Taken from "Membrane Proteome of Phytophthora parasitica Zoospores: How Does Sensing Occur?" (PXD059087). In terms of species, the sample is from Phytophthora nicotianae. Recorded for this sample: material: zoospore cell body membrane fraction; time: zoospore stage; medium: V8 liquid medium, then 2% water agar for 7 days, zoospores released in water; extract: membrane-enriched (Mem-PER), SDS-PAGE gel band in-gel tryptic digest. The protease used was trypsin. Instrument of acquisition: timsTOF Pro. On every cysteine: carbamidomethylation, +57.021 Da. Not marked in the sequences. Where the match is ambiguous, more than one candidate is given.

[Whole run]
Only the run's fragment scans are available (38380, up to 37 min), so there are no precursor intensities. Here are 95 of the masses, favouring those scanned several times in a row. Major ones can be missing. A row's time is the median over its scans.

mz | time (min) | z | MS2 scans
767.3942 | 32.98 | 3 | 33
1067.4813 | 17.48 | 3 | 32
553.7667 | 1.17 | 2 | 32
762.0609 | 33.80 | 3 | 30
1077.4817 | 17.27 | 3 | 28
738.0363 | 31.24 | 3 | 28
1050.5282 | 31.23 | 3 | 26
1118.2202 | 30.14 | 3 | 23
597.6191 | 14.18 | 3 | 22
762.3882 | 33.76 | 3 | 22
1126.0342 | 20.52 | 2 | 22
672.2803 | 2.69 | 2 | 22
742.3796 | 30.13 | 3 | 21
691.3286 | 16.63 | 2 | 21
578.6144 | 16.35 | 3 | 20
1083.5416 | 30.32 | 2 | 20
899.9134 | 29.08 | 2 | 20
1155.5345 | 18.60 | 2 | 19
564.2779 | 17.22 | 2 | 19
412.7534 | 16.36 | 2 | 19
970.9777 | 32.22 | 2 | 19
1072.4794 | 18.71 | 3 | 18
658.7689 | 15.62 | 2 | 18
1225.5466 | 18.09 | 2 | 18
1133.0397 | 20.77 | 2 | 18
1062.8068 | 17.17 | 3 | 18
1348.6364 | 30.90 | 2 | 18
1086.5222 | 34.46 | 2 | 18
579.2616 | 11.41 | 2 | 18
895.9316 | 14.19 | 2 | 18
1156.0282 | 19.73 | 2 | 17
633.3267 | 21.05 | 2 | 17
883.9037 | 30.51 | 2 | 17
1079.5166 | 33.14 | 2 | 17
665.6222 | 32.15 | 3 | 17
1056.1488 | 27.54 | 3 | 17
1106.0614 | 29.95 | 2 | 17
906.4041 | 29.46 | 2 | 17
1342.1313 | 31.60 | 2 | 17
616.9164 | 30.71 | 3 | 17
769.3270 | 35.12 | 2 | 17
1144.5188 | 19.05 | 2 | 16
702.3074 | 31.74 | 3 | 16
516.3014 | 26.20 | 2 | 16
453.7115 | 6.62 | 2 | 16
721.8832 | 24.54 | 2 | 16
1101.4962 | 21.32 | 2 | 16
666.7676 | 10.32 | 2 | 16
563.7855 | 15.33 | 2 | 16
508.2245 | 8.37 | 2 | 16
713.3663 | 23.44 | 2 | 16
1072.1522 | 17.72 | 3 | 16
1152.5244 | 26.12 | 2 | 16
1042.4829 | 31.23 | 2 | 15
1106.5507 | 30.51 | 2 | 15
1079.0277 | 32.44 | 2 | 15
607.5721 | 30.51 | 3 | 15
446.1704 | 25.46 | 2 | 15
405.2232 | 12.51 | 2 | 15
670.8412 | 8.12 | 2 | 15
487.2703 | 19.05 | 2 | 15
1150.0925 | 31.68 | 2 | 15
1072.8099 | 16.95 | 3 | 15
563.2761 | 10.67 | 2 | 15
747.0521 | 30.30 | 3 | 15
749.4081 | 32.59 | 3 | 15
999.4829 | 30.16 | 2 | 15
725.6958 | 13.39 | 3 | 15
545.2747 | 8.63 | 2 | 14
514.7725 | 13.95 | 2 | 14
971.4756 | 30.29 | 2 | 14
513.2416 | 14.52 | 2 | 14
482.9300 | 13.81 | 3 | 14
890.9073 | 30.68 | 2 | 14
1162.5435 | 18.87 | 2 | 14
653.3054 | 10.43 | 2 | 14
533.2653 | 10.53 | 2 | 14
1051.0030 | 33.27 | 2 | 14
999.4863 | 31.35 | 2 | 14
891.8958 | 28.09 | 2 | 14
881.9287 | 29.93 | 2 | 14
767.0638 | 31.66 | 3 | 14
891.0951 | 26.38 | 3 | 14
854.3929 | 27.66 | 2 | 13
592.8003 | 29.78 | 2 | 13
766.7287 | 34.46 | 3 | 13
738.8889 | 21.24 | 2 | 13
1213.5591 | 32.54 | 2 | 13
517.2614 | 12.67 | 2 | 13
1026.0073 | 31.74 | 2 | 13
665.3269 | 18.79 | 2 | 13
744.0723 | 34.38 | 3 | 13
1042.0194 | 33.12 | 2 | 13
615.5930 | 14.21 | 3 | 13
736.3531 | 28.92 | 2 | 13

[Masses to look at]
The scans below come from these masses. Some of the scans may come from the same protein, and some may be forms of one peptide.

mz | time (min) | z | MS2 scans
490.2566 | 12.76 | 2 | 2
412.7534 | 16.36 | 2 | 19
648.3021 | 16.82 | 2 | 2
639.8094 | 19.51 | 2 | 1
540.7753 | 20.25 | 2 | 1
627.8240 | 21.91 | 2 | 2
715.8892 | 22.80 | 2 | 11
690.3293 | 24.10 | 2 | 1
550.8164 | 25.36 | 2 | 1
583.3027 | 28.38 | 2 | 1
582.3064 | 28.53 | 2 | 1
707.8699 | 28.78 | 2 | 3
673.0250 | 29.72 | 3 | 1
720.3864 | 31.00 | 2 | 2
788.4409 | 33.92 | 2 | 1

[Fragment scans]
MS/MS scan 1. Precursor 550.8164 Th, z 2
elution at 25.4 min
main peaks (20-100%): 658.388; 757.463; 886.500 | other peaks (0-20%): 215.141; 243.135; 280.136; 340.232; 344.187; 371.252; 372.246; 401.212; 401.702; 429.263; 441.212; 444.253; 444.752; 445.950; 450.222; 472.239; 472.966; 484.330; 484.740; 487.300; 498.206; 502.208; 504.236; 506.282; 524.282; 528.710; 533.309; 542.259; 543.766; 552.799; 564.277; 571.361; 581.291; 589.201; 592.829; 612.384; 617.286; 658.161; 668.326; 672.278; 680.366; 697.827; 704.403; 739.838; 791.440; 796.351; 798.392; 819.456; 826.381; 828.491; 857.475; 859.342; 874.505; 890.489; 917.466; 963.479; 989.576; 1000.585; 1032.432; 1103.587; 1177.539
Top hit: TLEVSSLPVR [80%]
Ions assigned: 215.141: b2, 243.135: internal LE, 344.187: b3, 484.330: y4, 571.361: y5, 658.388: y6, 757.463: y7, 886.500: y8

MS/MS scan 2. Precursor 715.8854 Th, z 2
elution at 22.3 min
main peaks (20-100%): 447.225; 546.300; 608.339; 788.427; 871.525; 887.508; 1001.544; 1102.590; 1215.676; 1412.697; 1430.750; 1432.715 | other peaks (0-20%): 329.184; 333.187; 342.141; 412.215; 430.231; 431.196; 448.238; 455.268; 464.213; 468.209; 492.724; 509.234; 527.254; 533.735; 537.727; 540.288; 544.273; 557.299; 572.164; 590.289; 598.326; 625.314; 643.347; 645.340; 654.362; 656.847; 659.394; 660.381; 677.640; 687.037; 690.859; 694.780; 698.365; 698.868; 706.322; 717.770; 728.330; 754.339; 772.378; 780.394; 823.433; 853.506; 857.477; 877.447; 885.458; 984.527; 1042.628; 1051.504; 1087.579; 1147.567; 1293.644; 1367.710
Top hit: SQLTNVEIVGGGTR [99%]
Ions assigned: 329.184: b3, 333.187: y3, 412.215: b4-18, 430.231: b4, 447.225: y5, 527.254: b5-17, 544.273: b5, 546.300: y6, 608.339: y12^2, 643.347: b6, 659.394: y7, 772.378: b7, 788.427: y8, 857.477: a8, 885.458: b8, 887.508: y9, 984.527: b9, 1001.544: y10, 1102.590: y11, 1215.676: y12

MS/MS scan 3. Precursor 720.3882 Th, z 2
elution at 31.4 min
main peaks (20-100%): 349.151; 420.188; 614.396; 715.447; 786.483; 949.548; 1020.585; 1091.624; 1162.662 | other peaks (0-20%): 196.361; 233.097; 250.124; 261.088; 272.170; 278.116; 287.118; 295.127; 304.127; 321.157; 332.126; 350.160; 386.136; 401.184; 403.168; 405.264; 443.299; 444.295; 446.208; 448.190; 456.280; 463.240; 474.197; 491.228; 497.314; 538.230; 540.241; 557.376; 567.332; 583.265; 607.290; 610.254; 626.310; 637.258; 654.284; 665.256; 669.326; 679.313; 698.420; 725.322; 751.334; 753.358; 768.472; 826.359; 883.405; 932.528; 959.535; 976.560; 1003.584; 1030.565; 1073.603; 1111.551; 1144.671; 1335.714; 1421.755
Top hit: NYAAAYATGLLVGR [99%]
Ions assigned: 261.088: b2-17, 278.116: b2, 321.157: a3, 332.126: b3-17, 349.151: b3, 403.168: b4-17, 420.188: b4, 444.295: y4, 474.197: b5-17, 491.228: b5, 557.376: y5, 614.396: y6, 637.258: b6-17, 654.284: b6, 698.420: y7-17, 715.447: y7, 725.322: b7, 768.472: y8-18, 786.483: y8, 826.359: b8, 883.405: b9, 932.528: y9-17, 949.548: y9, 1020.585: y10, 1073.603: y11-18, 1091.624: y11, 1162.662: y12

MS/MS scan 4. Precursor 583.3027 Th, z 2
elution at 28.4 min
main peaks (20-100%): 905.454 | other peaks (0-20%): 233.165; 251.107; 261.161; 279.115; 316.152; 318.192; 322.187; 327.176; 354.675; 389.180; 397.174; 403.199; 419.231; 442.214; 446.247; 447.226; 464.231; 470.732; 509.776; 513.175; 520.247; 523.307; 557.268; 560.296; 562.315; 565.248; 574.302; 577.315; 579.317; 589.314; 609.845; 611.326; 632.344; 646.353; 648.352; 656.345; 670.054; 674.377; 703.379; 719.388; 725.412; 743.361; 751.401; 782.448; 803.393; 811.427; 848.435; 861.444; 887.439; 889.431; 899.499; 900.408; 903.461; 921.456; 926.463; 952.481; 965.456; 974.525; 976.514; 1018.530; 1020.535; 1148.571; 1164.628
Top hit: FIGEAAISMAR [99%]
Ions assigned: 233.165: a2, 261.161: b2, 419.231: a4, 447.226: b4, 464.231: y4, 509.776: y10^2, 574.302: prec-18^2, 577.315: y5, 648.352: y6, 719.388: y7, 848.435: y8, 887.439: y9-18, 905.454: y9, 1018.530: y10

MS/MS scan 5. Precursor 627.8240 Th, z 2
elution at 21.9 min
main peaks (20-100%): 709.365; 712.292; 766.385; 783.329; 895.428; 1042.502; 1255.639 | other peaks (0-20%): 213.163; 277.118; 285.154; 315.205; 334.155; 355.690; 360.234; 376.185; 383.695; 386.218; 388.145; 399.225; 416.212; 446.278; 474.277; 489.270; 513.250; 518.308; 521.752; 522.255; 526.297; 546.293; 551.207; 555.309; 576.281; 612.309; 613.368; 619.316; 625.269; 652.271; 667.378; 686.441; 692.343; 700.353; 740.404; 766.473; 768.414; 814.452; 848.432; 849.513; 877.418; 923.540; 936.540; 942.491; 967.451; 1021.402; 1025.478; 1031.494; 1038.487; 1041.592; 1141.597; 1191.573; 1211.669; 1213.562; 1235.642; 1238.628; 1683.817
Top hit: LVFEGPPENPR [99%]
Ions assigned: 213.163: b2, 277.118: internal FE, 360.234: b3, 376.185: internal VFE, 383.695: y7^2, 386.218: y3, 489.270: b4, 521.752: y9^2, 546.293: b5, 612.309: y5, 619.316: prec-17^2, 692.343: y6-17, 709.365: y6, 740.404: b7, 766.385: y7, 877.418: y8-18, 895.428: y8, 1025.478: y9-17, 1042.502: y9

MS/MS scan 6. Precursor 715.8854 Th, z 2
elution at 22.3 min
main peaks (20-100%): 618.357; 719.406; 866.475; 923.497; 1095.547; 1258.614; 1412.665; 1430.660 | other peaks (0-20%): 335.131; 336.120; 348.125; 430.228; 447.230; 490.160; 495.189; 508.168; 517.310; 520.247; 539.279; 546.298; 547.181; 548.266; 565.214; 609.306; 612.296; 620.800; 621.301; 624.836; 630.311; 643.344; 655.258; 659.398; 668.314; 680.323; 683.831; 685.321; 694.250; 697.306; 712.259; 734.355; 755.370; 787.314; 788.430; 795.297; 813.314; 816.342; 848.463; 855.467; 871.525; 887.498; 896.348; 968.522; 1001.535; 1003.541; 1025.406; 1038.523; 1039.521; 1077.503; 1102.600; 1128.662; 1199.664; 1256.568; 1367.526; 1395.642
Same precursor as scan 2 and at about the same time. The peaks in common include that scan's b4, b6, y5, y6, y8, y9, y10 and y11.
Top hit: SQLTNVEIVGGGTR [90%]
Ions assigned: 430.228: b4, 447.230: y5, 546.298: y6, 643.344: b6, 755.370: b7-17, 788.430: y8, 887.498: y9, 1001.535: y10, 1102.600: y11

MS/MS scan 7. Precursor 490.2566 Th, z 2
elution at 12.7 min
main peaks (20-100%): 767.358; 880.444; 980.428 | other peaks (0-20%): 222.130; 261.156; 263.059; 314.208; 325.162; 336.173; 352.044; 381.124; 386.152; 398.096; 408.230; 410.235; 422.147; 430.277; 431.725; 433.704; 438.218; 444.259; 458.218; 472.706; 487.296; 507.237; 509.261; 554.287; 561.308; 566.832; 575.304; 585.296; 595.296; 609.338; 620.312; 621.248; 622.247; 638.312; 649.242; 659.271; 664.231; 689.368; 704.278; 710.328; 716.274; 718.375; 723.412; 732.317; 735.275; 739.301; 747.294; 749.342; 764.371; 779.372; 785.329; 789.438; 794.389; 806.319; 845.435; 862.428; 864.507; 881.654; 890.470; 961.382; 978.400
Top hit: VIEETFNK [95%]
Ions assigned: 261.156: y2, 314.208: a3, 408.230: y3, 431.725: y7-18^2, 554.287: b5-18, 620.312: y5-18, 638.312: y5, 749.342: y6-18, 767.358: y6, 862.428: y7-18, 880.444: y7

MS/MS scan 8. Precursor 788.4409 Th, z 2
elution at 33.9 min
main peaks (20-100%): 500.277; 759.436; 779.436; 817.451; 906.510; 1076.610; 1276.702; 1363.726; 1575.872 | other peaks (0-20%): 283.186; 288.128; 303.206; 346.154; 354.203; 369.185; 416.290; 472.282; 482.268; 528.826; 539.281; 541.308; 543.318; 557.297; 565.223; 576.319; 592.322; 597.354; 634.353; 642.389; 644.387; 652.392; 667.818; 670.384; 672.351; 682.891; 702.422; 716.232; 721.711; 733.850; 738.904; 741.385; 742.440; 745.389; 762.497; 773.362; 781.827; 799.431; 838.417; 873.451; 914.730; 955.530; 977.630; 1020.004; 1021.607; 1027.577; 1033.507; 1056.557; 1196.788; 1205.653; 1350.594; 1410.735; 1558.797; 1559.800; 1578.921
Top hit: VLSAEGLFGGTGAIGVK [99%]
Ions assigned: 303.206: y3, 416.290: y4, 472.282: a5, 482.268: b5-18, 500.277: b5, 539.281: b6-18, 557.297: b6, 642.389: a7, 670.384: b7, 702.422: y8, 738.904: y16^2, 759.436: y9, 779.436: prec-18^2, 799.431: b8-18, 817.451: b8, 906.510: y10, 1076.610: y12, 1205.653: y13, 1276.702: y14, 1363.726: y15

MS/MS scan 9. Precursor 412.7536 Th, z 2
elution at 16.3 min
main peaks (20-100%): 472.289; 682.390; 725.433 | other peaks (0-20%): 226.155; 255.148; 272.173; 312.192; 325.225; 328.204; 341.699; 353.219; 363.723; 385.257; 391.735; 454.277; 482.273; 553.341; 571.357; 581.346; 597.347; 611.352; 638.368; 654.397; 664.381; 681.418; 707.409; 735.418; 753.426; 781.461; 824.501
Top hit: [-17.0265]-QIKSIPR [35%]
Ions assigned: 255.148: y2-17, 272.173: y2, 325.225: a3, 353.219: b3, 385.257: y3, 454.277: y4-18, 472.289: y4, 553.341: b5, 824.501: prec

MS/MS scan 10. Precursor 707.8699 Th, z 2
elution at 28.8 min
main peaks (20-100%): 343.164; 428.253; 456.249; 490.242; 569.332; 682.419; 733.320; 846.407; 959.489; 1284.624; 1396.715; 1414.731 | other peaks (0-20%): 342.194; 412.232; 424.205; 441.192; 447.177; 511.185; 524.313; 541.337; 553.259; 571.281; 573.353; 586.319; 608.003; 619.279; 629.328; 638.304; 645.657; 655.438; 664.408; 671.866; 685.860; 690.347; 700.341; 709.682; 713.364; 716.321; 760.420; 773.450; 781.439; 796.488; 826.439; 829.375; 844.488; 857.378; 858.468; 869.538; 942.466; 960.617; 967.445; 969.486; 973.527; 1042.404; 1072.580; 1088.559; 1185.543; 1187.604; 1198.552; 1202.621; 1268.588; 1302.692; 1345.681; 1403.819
Top hit: GGIDIILNENSNR [99%]
Ions assigned: 343.164: b4, 428.253: a5, 456.249: b5, 490.242: y4, 541.337: a6, 569.332: b6, 619.279: y5, 664.408: b7-18, 682.419: b7, 733.320: y6, 829.375: y7-17, 846.407: y7, 942.466: y8-17, 959.489: y8, 1072.580: y9, 1187.604: y10, 1414.731: prec

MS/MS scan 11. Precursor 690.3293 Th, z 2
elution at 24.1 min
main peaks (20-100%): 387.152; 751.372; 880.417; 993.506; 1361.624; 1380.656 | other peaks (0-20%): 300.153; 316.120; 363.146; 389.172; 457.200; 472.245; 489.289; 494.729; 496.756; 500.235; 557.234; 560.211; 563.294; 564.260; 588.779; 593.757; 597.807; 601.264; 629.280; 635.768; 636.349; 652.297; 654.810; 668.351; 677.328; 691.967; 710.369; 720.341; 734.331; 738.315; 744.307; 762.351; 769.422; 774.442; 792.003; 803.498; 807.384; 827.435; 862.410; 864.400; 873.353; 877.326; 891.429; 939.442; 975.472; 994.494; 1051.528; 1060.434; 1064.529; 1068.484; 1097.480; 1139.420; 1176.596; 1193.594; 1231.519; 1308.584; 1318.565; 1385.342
Top hit: ADEAIEDFSVQR [99%]
Ions assigned: 316.120: b3, 387.152: b4, 472.245: y4-17, 500.235: b5, 588.779: y10-17^2, 629.280: b6, 636.349: y5, 654.810: y11^2, 744.307: b7, 751.372: y6, 862.410: y7-18, 873.353: b8-18, 880.417: y7, 993.506: y8, 1064.529: y9, 1193.594: y10

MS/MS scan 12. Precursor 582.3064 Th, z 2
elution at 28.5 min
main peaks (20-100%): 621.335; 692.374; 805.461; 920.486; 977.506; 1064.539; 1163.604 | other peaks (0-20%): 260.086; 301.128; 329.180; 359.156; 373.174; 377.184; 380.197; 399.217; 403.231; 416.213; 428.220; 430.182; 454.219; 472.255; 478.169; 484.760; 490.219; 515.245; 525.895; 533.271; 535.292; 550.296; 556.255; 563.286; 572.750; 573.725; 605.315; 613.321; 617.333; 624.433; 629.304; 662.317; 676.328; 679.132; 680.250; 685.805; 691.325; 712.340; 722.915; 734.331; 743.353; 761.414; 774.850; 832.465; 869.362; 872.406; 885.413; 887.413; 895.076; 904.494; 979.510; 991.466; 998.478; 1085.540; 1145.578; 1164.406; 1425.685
Top hit: VSGDLAAFVER [99%]
Ions assigned: 260.086: internal SGD, 359.156: b4, 373.174: internal SGDL, 403.231: y3, 533.271: y4-17, 550.296: y4, 621.335: y5, 692.374: y6, 805.461: y7, 920.486: y8, 977.506: y9, 1064.539: y10, 1163.604: prec

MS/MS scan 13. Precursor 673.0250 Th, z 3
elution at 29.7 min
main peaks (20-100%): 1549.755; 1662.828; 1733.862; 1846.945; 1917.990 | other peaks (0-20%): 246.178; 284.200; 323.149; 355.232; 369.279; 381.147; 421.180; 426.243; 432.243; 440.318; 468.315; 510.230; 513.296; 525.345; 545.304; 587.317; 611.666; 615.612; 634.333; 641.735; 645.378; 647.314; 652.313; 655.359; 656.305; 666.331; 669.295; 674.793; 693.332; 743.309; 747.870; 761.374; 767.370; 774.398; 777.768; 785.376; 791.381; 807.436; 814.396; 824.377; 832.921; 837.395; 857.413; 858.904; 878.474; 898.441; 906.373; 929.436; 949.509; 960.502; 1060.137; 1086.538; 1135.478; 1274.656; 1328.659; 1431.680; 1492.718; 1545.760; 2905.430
Top hit: VALALGYENHAAYVLEQR [99%]
Ions assigned: 284.200: b3, 323.149: internal NHA, 355.232: b4, 468.315: b5, 525.345: b6, 545.304: y4, 807.436: y6, 878.474: y7, 949.509: y8, 1492.718: y12, 1549.755: y13, 1662.828: y14, 1733.862: y15, 1846.945: y16, 1917.990: y17

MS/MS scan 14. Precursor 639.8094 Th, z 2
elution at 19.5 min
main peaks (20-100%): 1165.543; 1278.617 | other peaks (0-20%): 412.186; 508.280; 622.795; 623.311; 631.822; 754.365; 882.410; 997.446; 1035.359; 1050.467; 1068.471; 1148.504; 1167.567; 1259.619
Top hit: IPADQMDYVAR [99%]
Ions assigned: 508.280: y4, 623.311: y5, 754.365: y6, 882.410: y7, 997.446: y8, 1050.467: y9-18, 1068.471: y9, 1148.504: y10-17, 1165.543: y10, 1278.617: prec

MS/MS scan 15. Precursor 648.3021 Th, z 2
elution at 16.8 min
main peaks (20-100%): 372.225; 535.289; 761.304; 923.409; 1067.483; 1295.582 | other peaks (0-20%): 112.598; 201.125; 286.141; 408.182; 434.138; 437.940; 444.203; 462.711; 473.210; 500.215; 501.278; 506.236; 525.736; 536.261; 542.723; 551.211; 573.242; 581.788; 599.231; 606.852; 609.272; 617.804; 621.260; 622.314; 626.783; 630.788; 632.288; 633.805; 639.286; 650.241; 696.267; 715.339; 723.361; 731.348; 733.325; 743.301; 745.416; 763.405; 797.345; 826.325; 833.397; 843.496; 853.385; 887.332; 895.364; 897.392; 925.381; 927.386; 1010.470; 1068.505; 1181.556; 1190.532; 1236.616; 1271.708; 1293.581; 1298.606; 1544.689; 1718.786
Top hit: DLGSCEVYPQK [95%]
Ions assigned: 201.125: a2, 286.141: b3, 372.225: y3, 434.138: internal GSCE, 525.736: y9-17^2, 535.289: y4, 581.788: y10-18^2, 733.325: a7, 743.301: b7-18, 761.304: b7, 763.405: y6, 1010.470: y8, 1067.483: y9

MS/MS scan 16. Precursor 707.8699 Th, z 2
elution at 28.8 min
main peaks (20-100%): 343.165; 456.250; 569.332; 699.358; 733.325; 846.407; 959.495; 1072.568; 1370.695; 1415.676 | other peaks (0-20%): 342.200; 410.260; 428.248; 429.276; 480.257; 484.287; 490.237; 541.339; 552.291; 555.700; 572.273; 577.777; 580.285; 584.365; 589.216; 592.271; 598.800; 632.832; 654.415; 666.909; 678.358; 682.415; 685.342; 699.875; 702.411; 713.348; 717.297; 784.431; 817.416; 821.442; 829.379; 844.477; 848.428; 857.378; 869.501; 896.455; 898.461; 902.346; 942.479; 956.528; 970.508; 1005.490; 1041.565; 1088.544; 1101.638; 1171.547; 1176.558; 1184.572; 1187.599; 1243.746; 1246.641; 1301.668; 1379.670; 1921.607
The same precursor as scan 10 and at about the same time. The peaks in common include that scan's b6, b7, y4, y6, y7, y8, y9 and y10.
Top hit: GGIDIILNENSNR [95%]
Ions assigned: 343.165: b4, 456.250: b5, 480.257: y8^2, 490.237: y4, 541.339: a6, 569.332: b6, 682.415: b7, 699.358: prec-17^2, 733.325: y6, 829.379: y7-17, 846.407: y7, 942.479: y8-17, 959.495: y8, 1072.568: y9, 1187.599: y10

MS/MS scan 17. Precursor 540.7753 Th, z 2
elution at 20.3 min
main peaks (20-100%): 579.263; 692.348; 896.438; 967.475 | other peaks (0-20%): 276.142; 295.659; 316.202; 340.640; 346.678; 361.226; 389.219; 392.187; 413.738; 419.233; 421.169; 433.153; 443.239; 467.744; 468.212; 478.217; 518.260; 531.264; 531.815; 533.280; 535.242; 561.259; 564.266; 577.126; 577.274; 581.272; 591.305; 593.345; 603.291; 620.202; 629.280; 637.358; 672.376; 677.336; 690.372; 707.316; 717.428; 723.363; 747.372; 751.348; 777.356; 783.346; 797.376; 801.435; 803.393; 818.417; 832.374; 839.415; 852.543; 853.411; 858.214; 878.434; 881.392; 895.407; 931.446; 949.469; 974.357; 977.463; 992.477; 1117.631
Top hit: LAGFITSDEK [90%]
Ions assigned: 346.678: y6^2, 361.226: a4, 389.219: b4, 419.233: internal GFIT, 478.217: y4, 579.263: y5, 672.376: b7-18, 692.348: y6, 839.415: y7, 878.434: y8-18, 896.438: y8, 949.469: y9-18, 967.475: y9

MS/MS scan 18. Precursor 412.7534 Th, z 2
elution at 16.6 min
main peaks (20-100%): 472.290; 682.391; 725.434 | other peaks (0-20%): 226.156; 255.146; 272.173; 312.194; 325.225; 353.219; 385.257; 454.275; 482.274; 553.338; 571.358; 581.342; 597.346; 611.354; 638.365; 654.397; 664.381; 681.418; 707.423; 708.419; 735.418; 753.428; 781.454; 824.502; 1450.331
Top hit: [-17.0265]-QIKSIPR [50%]
Ions assigned: 255.146: y2-17, 272.173: y2, 325.225: a3, 353.219: b3, 385.257: y3, 454.275: y4-18, 472.290: y4, 553.338: b5, 824.502: prec

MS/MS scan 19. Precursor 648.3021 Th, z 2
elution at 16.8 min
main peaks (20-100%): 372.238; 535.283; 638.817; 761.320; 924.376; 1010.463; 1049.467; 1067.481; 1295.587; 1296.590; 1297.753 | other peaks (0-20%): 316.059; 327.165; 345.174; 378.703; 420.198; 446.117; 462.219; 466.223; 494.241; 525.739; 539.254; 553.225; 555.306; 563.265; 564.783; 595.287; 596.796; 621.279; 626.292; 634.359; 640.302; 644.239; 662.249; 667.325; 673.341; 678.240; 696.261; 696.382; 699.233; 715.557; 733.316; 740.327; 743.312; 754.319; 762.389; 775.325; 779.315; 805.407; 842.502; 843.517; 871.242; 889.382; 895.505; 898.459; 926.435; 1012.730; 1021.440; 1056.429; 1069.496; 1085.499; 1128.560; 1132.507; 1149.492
Same precursor as scan 15 and at about the same time. Shared peaks include that scan's b7, y4, y8 and y9.
Top hit: DLGSCEVYPQK [99%]
Ions assigned: 462.219: y7^2, 525.739: y9-17^2, 535.283: y4, 634.359: y5, 644.239: b6-18, 662.249: b6, 733.316: a7, 743.312: b7-18, 761.320: b7, 924.376: b8, 1010.463: y8, 1021.440: b9, 1049.467: y9-18, 1067.481: y9, 1149.492: b10

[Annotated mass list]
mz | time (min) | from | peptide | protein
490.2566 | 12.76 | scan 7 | VIEETFNK | Heat shock 70 kDa protein 14 (W2HGD2)
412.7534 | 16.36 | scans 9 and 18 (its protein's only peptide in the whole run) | [-17.0265]-QIKSIPR (only a guess) | Uncharacterized protein (W2JNV4), if the peptide is right (rests on one peptide)
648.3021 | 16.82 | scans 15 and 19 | DLGSCEVYPQK | Beta'-coat protein (W2KKB8)
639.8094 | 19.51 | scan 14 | IPADQMDYVAR | Beta'-coat protein (W2KKB8)
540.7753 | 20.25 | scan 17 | LAGFITSDEK | Heat shock 70 kDa protein 14 (W2HGD2)
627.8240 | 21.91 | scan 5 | LVFEGPPENPR | Eukaryotic translation initiation factor 3 subunit C (A0A0W8C273)
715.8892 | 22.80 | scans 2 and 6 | SQLTNVEIVGGGTR | Heat shock 70 kDa protein 14 (W2HGD2)
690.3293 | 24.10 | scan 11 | ADEAIEDFSVQR | Peptidase M3 family (A0A0W8C5S6)
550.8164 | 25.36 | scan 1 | TLEVSSLPVR (uncertain) | Beta'-coat protein (W2KKB8), if the peptide is right
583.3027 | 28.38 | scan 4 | FIGEAAISMAR | Heat shock 70 kDa protein 14 (W2HGD2)
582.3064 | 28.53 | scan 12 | VSGDLAAFVER | Eukaryotic translation initiation factor 3 subunit C (A0A0W8C273)
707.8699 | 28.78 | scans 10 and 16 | GGIDIILNENSNR | Heat shock 70 kDa protein 14 (W2HGD2)
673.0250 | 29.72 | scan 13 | VALALGYENHAAYVLEQR | Peptidase M3 family (A0A0W8C5S6)
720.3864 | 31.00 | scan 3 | NYAAAYATGLLVGR | 60S ribosomal protein L5 (A0A0W8BPY4)
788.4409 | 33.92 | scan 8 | VLSAEGLFGGTGAIGVK | Beta'-coat protein (W2KKB8)

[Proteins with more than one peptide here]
- Scans 2, 4, 6, 7, 10, 16 and 17: 5 peptides of Heat shock 70 kDa protein 14 (AM587_10012328, W2HGD2). These scans cover residues 21-33, 47-57, 336-349, 601-608 and 627-636 of its 809 residues.
- Scans 5 and 12: 2 peptides of Eukaryotic translation initiation factor 3 subunit C (AM587_10016354, A0A0W8C273). These scans cover residues 444-454 and 758-768 of its 973 residues.
- Scans 8, 14, 15 and 19: 3 peptides of Beta'-coat protein (L917_14839, W2KKB8). These scans cover residues 357-367, 439-455 and 626-636 of its 1101 residues. Scan 1 may belong here too.
- Scans 11 and 13: 2 peptides of Peptidase M3 family (AM587_10010996, A0A0W8C5S6). These scans cover residues 121-132 and 286-303 of its 706 residues.